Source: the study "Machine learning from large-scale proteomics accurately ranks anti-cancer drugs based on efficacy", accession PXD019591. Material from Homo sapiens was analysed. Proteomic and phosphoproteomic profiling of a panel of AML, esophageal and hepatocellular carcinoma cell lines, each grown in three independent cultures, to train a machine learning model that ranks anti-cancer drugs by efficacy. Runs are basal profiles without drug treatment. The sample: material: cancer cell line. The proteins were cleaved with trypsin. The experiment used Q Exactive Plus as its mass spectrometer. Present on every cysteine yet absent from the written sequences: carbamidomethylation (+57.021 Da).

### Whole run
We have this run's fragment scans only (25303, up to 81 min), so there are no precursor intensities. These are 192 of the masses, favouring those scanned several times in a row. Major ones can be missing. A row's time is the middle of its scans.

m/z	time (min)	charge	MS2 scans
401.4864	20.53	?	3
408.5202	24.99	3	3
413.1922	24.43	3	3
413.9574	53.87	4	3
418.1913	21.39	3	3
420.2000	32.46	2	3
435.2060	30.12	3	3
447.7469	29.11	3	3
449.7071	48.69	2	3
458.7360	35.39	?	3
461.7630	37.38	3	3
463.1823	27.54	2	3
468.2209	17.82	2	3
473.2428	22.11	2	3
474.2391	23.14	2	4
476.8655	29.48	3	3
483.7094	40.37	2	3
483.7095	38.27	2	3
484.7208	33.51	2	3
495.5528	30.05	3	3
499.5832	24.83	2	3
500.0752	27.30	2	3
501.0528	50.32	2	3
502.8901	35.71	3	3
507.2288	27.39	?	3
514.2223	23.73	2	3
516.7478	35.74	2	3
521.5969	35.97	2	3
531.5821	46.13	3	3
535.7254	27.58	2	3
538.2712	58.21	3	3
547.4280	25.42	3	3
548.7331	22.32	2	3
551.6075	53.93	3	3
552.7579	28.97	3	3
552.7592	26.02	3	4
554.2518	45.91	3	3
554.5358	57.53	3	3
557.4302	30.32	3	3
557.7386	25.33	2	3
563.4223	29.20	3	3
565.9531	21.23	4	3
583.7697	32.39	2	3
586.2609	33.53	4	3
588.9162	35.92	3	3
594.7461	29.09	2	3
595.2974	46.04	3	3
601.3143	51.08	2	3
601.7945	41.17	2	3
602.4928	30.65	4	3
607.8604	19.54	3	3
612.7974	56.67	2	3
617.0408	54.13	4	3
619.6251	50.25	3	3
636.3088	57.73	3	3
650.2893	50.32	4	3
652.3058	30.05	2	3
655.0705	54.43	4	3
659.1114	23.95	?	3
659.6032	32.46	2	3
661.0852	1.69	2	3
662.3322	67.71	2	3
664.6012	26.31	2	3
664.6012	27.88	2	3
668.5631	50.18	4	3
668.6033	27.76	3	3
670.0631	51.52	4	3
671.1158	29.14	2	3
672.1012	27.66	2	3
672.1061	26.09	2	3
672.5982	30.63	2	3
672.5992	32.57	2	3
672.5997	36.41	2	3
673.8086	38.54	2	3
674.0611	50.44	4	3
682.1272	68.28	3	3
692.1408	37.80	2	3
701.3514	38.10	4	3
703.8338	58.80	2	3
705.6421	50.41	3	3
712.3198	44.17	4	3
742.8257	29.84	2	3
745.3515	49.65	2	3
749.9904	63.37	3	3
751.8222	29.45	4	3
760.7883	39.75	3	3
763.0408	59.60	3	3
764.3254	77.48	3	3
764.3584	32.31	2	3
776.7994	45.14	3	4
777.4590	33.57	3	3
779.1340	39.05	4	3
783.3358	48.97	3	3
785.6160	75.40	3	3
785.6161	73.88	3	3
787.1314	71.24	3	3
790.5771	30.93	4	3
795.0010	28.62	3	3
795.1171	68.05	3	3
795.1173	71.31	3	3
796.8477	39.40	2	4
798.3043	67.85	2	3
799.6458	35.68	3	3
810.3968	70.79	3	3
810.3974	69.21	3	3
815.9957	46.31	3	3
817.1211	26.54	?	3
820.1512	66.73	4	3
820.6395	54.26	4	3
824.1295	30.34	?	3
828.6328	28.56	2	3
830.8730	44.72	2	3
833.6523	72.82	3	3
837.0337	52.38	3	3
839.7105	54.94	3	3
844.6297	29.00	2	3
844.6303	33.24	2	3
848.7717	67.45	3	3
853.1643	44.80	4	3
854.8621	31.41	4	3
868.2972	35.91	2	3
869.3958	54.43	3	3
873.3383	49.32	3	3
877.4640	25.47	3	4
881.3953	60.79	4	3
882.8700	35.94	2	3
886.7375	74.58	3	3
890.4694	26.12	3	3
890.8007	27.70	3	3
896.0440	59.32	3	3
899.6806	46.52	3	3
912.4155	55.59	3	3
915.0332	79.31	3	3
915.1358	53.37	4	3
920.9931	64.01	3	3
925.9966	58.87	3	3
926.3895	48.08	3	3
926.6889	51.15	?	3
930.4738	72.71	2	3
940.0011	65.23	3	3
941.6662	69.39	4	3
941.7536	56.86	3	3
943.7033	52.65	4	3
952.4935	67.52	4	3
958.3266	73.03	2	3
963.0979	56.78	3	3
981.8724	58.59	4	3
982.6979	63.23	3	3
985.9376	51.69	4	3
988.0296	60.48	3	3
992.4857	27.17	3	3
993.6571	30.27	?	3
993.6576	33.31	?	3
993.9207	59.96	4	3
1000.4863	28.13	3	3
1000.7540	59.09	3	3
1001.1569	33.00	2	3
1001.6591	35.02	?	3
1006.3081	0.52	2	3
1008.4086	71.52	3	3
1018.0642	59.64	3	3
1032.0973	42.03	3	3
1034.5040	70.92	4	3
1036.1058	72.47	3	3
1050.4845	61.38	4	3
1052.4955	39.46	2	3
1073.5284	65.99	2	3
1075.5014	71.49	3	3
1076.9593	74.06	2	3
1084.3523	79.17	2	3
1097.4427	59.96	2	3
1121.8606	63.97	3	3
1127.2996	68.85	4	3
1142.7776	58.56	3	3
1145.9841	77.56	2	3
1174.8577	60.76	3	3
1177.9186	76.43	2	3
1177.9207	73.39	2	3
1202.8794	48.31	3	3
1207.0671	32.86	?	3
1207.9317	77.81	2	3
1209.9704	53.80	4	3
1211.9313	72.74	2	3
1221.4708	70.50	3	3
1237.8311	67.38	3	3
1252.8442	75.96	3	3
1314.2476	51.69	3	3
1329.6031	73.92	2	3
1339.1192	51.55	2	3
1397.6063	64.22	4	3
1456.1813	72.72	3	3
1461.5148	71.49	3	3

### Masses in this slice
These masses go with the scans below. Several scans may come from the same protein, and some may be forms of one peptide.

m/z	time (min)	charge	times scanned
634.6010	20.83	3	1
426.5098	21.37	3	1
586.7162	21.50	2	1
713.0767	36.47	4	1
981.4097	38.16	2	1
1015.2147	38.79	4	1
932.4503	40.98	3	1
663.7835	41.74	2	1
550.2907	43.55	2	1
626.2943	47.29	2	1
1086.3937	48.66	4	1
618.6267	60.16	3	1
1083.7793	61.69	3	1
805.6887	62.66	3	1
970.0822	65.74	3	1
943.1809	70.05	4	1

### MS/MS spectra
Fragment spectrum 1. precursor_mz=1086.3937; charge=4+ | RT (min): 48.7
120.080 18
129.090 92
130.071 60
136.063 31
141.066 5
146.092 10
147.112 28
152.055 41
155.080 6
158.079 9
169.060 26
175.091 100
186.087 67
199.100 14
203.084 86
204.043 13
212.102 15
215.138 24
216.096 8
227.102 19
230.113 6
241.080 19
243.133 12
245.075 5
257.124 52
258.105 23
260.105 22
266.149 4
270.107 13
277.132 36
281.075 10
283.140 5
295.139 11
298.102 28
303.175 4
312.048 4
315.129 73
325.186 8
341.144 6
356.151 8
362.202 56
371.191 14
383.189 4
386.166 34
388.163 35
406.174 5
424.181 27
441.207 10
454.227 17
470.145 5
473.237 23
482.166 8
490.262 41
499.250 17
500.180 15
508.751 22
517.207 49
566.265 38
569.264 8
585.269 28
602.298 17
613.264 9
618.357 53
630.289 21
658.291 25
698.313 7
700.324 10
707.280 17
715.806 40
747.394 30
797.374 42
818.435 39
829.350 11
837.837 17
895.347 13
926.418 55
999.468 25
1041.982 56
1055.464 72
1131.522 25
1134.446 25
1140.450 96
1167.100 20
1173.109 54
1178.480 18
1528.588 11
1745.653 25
Matched peaks:
147.112 → y1
362.202 → y3
490.262 → y4
618.357 → y5
747.394 → y6
818.435 → y7
203.084 → b2
260.105 → b3
388.163 → b4
517.207 → b5
630.289 → b6
473.237 → y4-17
508.751 → y9-98^2
1131.522 → y10-98
566.265 → y10-98^2
707.280 → y12-98^2
1528.588 → y13-98
500.180 → b5-17
613.264 → b6-17
175.091 → a2
602.298 → a6
257.124 → internal AGQ
315.129 → internal GQE
371.191 → internal QEI
386.166 → internal AGQE
569.264 → internal PEEGR
698.313 → internal PEEGRE
120.080 → F immonium
Top candidate: MAGQEIPEEGREVEEFS[+79.9663]EDDDEDDS[+79.9663]DDS[+79.9663]EAEKQSQK
Estimated confidence: 70%
Protein: WW domain-binding protein 11 (WBP11, Q9Y2W2), if the peptide is right

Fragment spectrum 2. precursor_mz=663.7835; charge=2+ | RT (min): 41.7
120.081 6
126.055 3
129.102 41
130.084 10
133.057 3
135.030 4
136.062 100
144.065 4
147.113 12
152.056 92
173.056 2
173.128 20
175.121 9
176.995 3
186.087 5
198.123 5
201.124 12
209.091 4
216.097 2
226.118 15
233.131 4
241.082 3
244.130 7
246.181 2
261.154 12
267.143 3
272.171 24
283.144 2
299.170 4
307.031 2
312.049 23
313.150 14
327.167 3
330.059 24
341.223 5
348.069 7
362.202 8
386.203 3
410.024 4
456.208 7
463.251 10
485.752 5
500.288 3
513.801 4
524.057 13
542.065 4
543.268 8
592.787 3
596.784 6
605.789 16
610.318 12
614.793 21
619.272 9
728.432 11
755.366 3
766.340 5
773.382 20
Matched peaks:
147.113 → y1
261.154 → y2
362.202 → y3
463.251 → y4
610.318 → y5
773.382 → y6
144.065 → b1
129.102 → y1-18
130.084 → y1-17
244.130 → y2-17
755.366 → y6-18
485.752 → y8-98^2
543.268 → y9-98^2
241.082 → b2-18
456.208 → b4-98
619.272 → b5-98
766.340 → b6-98
614.793 → p-98^2
120.081 → F immonium
Top candidate: [+42.0106]-TDS[+79.9663]KYFTTNK
Estimated confidence: 99%
Protein: AP-2 complex subunit beta (AP2B1, P63010)

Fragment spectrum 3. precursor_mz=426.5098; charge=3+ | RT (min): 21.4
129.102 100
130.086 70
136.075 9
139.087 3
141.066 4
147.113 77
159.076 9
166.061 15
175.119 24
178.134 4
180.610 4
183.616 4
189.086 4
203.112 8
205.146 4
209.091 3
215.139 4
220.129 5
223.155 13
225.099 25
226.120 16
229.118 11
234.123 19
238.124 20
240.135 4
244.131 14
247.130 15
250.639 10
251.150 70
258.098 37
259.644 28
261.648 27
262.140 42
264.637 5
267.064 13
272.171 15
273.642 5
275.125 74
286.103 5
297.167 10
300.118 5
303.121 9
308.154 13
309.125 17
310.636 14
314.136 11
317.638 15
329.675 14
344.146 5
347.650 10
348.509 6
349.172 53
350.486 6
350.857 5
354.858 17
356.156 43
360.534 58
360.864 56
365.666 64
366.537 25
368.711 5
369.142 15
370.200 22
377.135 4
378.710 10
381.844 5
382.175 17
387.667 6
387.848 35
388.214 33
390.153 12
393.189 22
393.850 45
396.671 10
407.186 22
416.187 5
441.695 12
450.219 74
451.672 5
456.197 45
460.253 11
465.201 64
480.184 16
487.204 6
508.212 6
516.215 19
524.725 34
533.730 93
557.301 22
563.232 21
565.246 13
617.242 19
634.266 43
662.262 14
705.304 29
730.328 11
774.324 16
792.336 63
Matched peaks:
147.113 → y1
262.140 → y2
349.172 → y3
450.219 → y4
565.246 → y5
251.150 → b2
238.124 → b4^2
273.642 → b5^2
129.102 → y1-18
130.086 → y1-17
244.131 → y2-18
634.266 → y6-98
317.638 → y6-98^2
705.304 → y7-98
792.336 → y8-98
396.671 → y8-98^2
465.201 → y9-98^2
533.730 → y10-98^2
370.200 → b3-18
229.118 → b4-18^2
264.637 → b5-18^2
308.154 → b6-98^2
730.328 → b7-98
365.666 → b7-98^2
416.187 → b8-98^2
223.155 → a2
393.850 → p-98^3
141.066 → internal SA-18
159.076 → internal SA
189.086 → internal TS
225.099 → internal HS
247.130 → internal HH-28
275.125 → internal HH
Top candidate: LHHSAS[+79.9663]DTSDK
Estimated confidence: 98%
Protein: Rho GTPase-activating protein 15 (ARHGAP15, Q53QZ3)

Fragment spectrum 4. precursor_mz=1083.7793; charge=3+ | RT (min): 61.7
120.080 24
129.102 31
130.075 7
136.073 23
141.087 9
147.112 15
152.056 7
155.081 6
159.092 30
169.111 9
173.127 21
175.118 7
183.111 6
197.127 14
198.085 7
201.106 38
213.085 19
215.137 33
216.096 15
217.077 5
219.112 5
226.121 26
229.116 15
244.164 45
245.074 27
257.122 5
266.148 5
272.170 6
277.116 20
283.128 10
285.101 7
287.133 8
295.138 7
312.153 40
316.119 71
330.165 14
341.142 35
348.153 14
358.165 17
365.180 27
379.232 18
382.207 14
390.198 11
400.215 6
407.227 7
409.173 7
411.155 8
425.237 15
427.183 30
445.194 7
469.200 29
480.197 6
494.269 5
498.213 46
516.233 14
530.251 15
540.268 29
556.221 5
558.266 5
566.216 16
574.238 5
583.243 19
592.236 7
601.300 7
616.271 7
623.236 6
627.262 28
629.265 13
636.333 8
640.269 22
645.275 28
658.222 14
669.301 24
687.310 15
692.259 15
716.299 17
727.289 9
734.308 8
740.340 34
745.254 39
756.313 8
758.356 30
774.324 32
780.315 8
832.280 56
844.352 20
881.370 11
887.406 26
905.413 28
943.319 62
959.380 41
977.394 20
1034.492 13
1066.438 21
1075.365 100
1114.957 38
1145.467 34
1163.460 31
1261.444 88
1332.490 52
Matched peaks:
147.112 → y1
244.164 → y2
411.155 → y3
658.222 → y5
745.254 → y6
832.280 → y7
1075.365 → y9
1261.444 → y10
1332.490 → y11
330.165 → b3
558.266 → b5
687.310 → b6
758.356 → b7
905.413 → b8
129.102 → y1-18
400.215 → y4-98
734.308 → y7-98
943.319 → y8-17
977.394 → y9-98
1163.460 → y10-98
312.153 → b3-18
425.237 → b4-18
540.268 → b5-18
669.301 → b6-18
740.340 → b7-18
887.406 → b8-18
215.137 → a2
198.085 → internal TN-18
213.085 → internal PD
216.096 → internal TN
219.112 → internal AF
229.116 → internal LD
245.074 → internal DE
257.122 → internal QQ
287.133 → internal ATN
341.142 → internal PDQ
348.153 → internal EAF
469.200 → internal PDQQ
583.243 → internal PDQQN
120.080 → F immonium
159.092 → W immonium
Top candidate: ELSLDEAFPDQQNGSATNAWDQSSCSS[+79.9663]PK
Estimated confidence: 95%
Protein: Sentrin-specific protease 5 (SENP5, Q96HI0)

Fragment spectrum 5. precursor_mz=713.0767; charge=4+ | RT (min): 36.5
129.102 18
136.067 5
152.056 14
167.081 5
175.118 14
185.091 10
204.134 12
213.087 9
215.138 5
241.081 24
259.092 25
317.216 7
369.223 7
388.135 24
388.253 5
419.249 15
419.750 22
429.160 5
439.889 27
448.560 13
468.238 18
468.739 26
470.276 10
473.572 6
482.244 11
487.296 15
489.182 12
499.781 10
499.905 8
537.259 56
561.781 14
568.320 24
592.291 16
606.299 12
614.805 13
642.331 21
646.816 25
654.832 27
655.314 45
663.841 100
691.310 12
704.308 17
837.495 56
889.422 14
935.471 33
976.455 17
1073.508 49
Matched peaks:
204.134 → y2
317.216 → y3
388.253 → y4
889.422 → y8
976.455 → y9
1073.508 → y10
537.259 → y10^2
568.320 → b5
561.781 → b11^2
129.102 → y1-18
646.816 → b13-98^2
429.160 → internal PSED
Top candidate: DRAPKPPTDGSTS[+79.9663]PTSTPSEDQEALGK
Estimated confidence: 70%
Close rivals: DRAPKPPTDGST[+79.9663]SPTSTPSEDQEALGK, probability 10%; DRAPKPPTDGS[+79.9663]TSPTSTPSEDQEALGK, probability 5%
Localization is not certain.
Protein: Lysine-specific demethylase 2B (KDM2B, Q8NHM5)

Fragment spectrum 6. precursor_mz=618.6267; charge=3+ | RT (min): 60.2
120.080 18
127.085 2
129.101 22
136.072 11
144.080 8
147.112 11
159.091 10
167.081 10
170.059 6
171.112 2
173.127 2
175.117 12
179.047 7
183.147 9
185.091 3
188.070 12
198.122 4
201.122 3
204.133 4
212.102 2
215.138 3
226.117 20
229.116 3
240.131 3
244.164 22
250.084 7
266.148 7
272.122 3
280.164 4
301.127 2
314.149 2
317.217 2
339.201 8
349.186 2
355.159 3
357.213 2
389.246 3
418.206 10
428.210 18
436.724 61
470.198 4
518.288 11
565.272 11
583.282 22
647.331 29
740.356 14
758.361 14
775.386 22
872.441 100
Matched peaks:
175.117 → y1
389.246 → y3
518.288 → y4
647.331 → y5
775.386 → y6
872.441 → y7
436.724 → y7^2
272.122 → b3
758.361 → y6-17
428.210 → y7-17^2
167.081 → internal SP-18
185.091 → internal SP
198.122 → internal PQ-28
215.138 → internal TL
226.117 → internal PQ
355.159 → internal PQE
120.080 → F immonium
Top candidate: SSPLS[+79.9663]FPSVPQEETLR
Estimated confidence: 60%
Close rivals: SSPLSFPS[+79.9663]VPQEETLR, probability 15%; SS[+79.9663]PLSFPSVPQEETLR, probability 5%
Localization is not certain.
Protein: Zinc finger protein 777 (ZNF777, Q9ULD5)

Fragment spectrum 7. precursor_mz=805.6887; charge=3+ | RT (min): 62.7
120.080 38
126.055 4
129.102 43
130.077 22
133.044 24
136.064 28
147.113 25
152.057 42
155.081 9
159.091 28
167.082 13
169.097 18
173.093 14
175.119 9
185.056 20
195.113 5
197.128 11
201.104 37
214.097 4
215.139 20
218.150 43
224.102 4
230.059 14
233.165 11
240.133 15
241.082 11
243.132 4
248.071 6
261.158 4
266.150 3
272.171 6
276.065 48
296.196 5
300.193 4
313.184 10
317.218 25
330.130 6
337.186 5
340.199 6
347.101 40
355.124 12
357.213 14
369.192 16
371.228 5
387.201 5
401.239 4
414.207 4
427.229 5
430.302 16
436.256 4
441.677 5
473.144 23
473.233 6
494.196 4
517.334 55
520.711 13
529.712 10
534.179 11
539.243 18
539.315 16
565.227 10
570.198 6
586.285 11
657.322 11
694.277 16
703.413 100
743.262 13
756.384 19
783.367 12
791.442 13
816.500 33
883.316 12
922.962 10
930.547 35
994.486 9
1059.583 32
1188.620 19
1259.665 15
Matched peaks:
147.113 → y1
218.150 → y2
317.218 → y3
430.302 → y4
517.334 → y5
703.413 → y6
816.500 → y7
930.547 → y8
1059.583 → y9
1188.620 → y10
1259.665 → y11
276.065 → b2
347.101 → b3
743.262 → b14^2
129.102 → y1-18
300.193 → y3-17
473.144 → b5-98
570.198 → b6-98
494.196 → b10-98^2
534.179 → b10-18^2
529.712 → b11-98^2
565.227 → b12-98^2
694.277 → b14-98^2
133.044 → a1
248.071 → a2
330.130 → internal AEE
369.192 → internal LWS-18
371.228 → internal SLVA
387.201 → internal LWS
586.285 → internal PSKDSA
159.091 → W immonium
Top candidate: CDAGS[+79.9663]PSKDSAAEENLWSLVAK
Estimated confidence: 95%
Protein: Zinc finger BED domain-containing protein 4 (ZBED4, O75132)

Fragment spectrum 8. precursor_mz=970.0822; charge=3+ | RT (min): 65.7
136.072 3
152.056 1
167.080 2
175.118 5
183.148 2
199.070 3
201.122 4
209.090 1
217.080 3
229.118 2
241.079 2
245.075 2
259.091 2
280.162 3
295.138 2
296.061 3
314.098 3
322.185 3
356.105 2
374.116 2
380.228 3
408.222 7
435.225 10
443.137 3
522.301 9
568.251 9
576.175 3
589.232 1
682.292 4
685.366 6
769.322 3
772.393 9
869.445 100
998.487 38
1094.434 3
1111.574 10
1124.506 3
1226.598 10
Matched peaks:
175.118 → y1
322.185 → y2
522.301 → y4
685.366 → y5
772.393 → y6
869.445 → y7
435.225 → y7^2
998.487 → y8
1111.574 → y9
1226.598 → y10
296.061 → b3
1094.434 → b10
295.138 → b4-98
408.222 → b5-98
568.251 → b6-98
682.292 → b7-98
769.322 → b8-98
1124.506 → b11-98
199.070 → internal SE-18
201.122 → internal SL
217.080 → internal SE
229.118 → internal DI
241.079 → internal EE-18
245.075 → internal ED
259.091 → internal EE
356.105 → internal EED-18
374.116 → internal EED
136.072 → Y immonium
Top candidate: AGS[+79.9663]PLCNSNLQDSEEDIEPSYSLFR
Estimated confidence: 99%
Protein: Rho GTPase-activating protein 35 (ARHGAP35, Q9NRY4)

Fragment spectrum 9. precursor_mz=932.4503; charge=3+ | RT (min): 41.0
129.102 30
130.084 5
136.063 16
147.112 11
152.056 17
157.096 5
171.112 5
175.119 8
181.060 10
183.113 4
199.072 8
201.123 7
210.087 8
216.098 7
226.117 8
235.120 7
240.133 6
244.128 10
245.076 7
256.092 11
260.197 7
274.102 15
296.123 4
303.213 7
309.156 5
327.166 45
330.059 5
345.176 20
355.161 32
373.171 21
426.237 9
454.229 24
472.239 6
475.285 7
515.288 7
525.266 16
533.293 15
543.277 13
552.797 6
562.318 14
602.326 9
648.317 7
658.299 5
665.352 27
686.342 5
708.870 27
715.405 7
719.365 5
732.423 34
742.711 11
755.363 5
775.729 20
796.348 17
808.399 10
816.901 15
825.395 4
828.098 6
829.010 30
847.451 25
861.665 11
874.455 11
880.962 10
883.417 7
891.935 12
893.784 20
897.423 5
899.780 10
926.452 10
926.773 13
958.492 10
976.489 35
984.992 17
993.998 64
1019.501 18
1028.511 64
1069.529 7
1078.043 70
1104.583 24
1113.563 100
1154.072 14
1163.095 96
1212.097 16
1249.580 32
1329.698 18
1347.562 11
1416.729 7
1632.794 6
Matched peaks:
147.112 → y1
260.197 → y2
475.285 → y4
562.318 → y5
732.423 → y7
847.451 → y8
976.489 → y9
1104.583 → y10
552.797 → y10^2
1329.698 → y12
665.352 → y12^2
1416.729 → y13
708.870 → y13^2
1632.794 → y15
816.901 → y15^2
880.962 → y16^2
993.998 → y18^2
1212.097 → y22^2
274.102 → b3
373.171 → b4
472.239 → b5
543.277 → b6
129.102 → y1-18
130.084 → y1-17
715.405 → y7-17
958.492 → y9-18
808.399 → y15-17^2
984.992 → y18-18^2
1028.511 → y19-98^2
1078.043 → y20-98^2
1113.563 → y21-98^2
1163.095 → y22-98^2
199.072 → b2-18
256.092 → b3-18
355.161 → b4-18
454.229 → b5-18
525.266 → b6-18
345.176 → a4
899.780 → p-98^3
926.452 → p-18^3
926.773 → p-17^3
157.096 → internal GV
171.112 → internal VA
183.113 → internal LS-18
201.123 → internal LS
216.098 → internal SQ
226.117 → internal PQ
244.128 → internal SGV
245.076 → internal ED
658.299 → internal PEKSES
Top candidate: ESGVVAVS[+79.9663]PEKSESPQKEDGLSSQLK
Estimated confidence: 99%
Protein: Msx2-interacting protein (SPEN, Q96T58)

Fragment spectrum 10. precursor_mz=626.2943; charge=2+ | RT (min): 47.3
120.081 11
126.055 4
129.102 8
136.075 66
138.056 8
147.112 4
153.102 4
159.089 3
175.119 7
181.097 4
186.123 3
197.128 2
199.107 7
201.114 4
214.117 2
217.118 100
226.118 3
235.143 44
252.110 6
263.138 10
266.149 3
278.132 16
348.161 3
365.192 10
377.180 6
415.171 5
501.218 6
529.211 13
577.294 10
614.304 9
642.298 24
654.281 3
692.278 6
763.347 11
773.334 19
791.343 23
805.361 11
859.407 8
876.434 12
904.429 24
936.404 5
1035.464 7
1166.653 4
Matched peaks:
217.118 → y2
348.161 → y3
263.138 → b2
377.180 → b3
654.281 → b5
791.343 → b6
904.429 → b7
1035.464 → b8
199.107 → y2-18
773.334 → b6-18
235.143 → a2
763.347 → a6
876.434 → a7
252.110 → internal NH
365.192 → internal NHL
415.171 → internal YNH
529.211 → internal NYNH
136.075 → Y immonium
Top candidate: VYNYNHLMPT
Estimated confidence: 99%
Protein: Large ribosomal subunit protein eL27 (RPL27, P61353)

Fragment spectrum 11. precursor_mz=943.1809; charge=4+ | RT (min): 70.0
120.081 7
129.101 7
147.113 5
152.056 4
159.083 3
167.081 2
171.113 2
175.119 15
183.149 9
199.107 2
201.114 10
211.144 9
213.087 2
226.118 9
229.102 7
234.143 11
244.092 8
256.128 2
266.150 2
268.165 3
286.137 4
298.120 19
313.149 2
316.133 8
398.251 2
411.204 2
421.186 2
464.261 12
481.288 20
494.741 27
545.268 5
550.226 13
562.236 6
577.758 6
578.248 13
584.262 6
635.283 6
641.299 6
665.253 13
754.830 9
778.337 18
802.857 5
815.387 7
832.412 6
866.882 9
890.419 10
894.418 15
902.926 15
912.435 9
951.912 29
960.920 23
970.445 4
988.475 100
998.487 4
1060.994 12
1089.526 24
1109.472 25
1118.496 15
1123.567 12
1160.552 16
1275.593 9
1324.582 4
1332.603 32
Matched peaks:
175.119 → y1
421.186 → y3
550.226 → y4
665.253 → y5
778.337 → y6
988.475 → y8
494.741 → y8^2
1089.526 → y9
545.268 → y9^2
1160.552 → y10
1275.593 → y11
1332.603 → y12
398.251 → b3
832.412 → b6
754.830 → b12^2
584.262 → b14^3
481.288 → b4-98
562.236 → b4-17
815.387 → b6-17
912.435 → b7-17
998.487 → b8-98
802.857 → b13-17^2
866.882 → b14-18^2
960.920 → b16-18^2
1118.496 → b19-18^2
171.113 → internal TP-28
183.149 → internal PL-28
199.107 → internal TP
211.144 → internal PL
229.102 → internal PM
244.092 → internal AGD
286.137 → internal STP
298.120 → internal SPM-18
316.133 → internal SPM
Top candidate: QRLT[+79.9663]PRPS[+79.9663]PSPMIESTPMSIAGDATPLLDEMDR
Estimated confidence: 55%
Close rivals: QRLT[+79.9663]PRPSPS[+79.9663]PMIESTPMSIAGDATPLLDEMDR, probability 30%
Localization is not certain.
Protein: Transcription elongation factor SPT6 (SUPT6H, Q7KZ85)

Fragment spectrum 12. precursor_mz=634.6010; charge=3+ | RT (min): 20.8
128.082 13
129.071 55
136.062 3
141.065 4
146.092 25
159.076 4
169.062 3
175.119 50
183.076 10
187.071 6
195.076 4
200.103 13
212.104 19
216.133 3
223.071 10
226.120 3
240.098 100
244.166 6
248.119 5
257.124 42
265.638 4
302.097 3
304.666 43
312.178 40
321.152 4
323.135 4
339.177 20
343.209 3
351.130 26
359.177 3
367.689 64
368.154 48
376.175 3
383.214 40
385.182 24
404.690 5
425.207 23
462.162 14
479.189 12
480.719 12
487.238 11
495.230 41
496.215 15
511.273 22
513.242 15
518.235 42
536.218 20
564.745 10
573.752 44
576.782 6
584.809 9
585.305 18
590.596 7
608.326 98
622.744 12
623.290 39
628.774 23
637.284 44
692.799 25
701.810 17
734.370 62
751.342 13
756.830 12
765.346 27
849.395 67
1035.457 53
Matched peaks:
175.119 → y1
312.178 → y2
383.214 → y3
511.273 → y4
608.326 → y5
304.666 → y5^2
257.124 → b2
385.182 → b3
513.242 → b4
339.177 → y6-98^2
734.370 → y7-98
367.689 → y7-98^2
849.395 → y8-98
1035.457 → y10-98
518.235 → y10-98^2
622.744 → y11-17^2
240.098 → b2-17
368.154 → b3-17
495.230 → b4-18
496.215 → b4-17
623.290 → b5-18
751.342 → b6-18
159.076 → internal GE-28
169.062 → internal GE-18
187.071 → internal GE
200.103 → internal QA
226.120 → internal PQ
302.097 → internal GED
Top candidate: QQQQQQGEDGS[+79.9663]PQAHR
Estimated confidence: 99%
Protein: Androgen receptor (AR, P10275)

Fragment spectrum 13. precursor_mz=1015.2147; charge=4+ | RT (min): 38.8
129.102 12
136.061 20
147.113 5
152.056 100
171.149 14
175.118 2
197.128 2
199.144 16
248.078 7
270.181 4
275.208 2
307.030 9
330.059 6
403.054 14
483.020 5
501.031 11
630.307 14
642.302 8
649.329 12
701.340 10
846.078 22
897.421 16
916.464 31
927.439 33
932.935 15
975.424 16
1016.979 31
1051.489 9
Matched peaks:
147.113 → y1
630.307 → y5
701.340 → y6
927.439 → y8
897.421 → y16^2
932.935 → y17^2
1016.979 → y19^2
199.144 → b2
270.181 → b3
129.102 → y1-18
1051.489 → y20-98^2
171.149 → a2
649.329 → internal PVESHV
Top candidate: VVAPVESHVPESNQAQGES[+79.9663]PAANEGTTVQHPEAPQEEK
Estimated confidence: 80%
Protein: Msx2-interacting protein (SPEN, Q96T58), if the peptide is right

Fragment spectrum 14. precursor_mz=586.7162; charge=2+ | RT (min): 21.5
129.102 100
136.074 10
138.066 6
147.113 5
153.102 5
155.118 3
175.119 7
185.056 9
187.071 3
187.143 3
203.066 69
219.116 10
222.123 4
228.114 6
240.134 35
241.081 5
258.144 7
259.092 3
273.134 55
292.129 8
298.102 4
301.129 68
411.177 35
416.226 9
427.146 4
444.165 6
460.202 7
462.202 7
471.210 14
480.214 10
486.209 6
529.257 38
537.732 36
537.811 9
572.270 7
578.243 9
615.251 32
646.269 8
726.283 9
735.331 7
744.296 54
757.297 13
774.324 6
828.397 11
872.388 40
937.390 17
Matched peaks:
301.129 → b2
486.209 → b4
615.251 → b5
744.296 → b6
872.388 → b7
203.066 → y2-98
460.202 → y4-98
646.269 → y6-98
774.324 → y7-98
937.390 → y8-98
411.177 → b3-18
726.283 → b6-18
471.210 → b8-98^2
273.134 → a2
537.732 → p-98^2
187.071 → internal GE
240.134 → internal EK-18
241.081 → internal EE-18
258.144 → internal EK
259.092 → internal EE
292.129 → internal YQ
136.074 → Y immonium
Top candidate: HYQGEEKS[+79.9663]D
Estimated confidence: 99%
Protein: General transcription factor IIF subunit 2 (GTF2F2, P13984)

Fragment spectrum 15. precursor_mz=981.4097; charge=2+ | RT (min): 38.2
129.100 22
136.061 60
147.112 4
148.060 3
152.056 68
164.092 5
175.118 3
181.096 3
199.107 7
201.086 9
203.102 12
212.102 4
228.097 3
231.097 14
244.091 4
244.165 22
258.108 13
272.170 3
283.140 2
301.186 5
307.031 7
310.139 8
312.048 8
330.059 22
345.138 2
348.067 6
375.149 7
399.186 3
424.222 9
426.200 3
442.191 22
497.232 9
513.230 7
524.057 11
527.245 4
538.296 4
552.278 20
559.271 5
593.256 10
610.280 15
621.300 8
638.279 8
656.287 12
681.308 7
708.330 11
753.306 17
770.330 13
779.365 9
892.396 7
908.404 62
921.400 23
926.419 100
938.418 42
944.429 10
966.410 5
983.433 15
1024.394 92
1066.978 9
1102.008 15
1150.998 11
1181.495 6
Matched peaks:
148.060 → y1
1024.394 → y9
258.108 → b3
426.200 → b5
527.245 → b6
656.287 → b7
770.330 → b8
938.418 → b10
201.086 → y2-18
375.149 → y4-98
926.419 → y9-98
638.279 → b7-18
753.306 → b8-17
921.400 → b10-17
283.140 → internal NPA
345.138 → internal TEN
399.186 → internal EAPT
442.191 → internal PTEN
552.278 → internal PPTQQ
610.280 → internal PTENPA
Top candidate: AGEAPTENPAPPTQQS[+79.9663]SAE
Estimated confidence: 45%
Close rivals: AGEAPTENPAPPTQQSS[+79.9663]AE, probability 40%
Localization is not certain.
Protein: Y-box-binding protein 3 (YBX3, P16989)

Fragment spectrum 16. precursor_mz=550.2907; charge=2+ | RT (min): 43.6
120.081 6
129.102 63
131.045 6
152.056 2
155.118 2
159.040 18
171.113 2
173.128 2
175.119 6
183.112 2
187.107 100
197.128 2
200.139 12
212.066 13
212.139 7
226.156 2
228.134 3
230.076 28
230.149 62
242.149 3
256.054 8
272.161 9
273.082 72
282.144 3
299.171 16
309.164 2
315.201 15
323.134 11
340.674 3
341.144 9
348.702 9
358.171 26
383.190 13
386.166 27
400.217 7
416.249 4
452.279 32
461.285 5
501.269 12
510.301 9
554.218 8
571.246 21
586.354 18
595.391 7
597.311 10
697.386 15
Matched peaks: -
Top candidate: no reliable match

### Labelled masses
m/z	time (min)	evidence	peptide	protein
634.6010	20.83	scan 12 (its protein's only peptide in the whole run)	QQQQQQGEDGS[+79.9663]PQAHR	AR (rests on one peptide)
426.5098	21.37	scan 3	LHHSAS[+79.9663]DTSDK	ARHGAP15
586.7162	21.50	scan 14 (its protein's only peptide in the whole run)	HYQGEEKS[+79.9663]D	GTF2F2 (rests on one peptide)
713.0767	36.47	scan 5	DRAPKPPTDGSTS[+79.9663]PTSTPSEDQEALGK (site uncertain)	KDM2B
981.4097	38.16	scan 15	AGEAPTENPAPPTQQS[+79.9663]SAE (site uncertain)	YBX3
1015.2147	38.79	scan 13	VVAPVESHVPESNQAQGES[+79.9663]PAANEGTTVQHPEAPQEEK (uncertain)	SPEN, if the peptide is right
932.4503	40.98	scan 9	ESGVVAVS[+79.9663]PEKSESPQKEDGLSSQLK	SPEN
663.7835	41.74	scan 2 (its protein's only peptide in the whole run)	[+42.0106]-TDS[+79.9663]KYFTTNK	AP2B1 (rests on one peptide)
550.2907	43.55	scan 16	no label	-
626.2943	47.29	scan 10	VYNYNHLMPT	RPL27
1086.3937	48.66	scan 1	MAGQEIPEEGREVEEFS[+79.9663]EDDDEDDS[+79.9663]DDS[+79.9663]EAEKQSQK (uncertain)	WBP11, if the peptide is right
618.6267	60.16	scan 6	SSPLS[+79.9663]FPSVPQEETLR (site uncertain)	ZNF777
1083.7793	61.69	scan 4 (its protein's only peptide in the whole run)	ELSLDEAFPDQQNGSATNAWDQSSCSS[+79.9663]PK	SENP5 (rests on one peptide)
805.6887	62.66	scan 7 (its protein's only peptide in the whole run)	CDAGS[+79.9663]PSKDSAAEENLWSLVAK	ZBED4 (rests on one peptide)
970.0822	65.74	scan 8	AGS[+79.9663]PLCNSNLQDSEEDIEPSYSLFR	ARHGAP35
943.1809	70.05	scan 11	QRLT[+79.9663]PRPS[+79.9663]PSPMIESTPMSIAGDATPLLDEMDR (site uncertain)	SUPT6H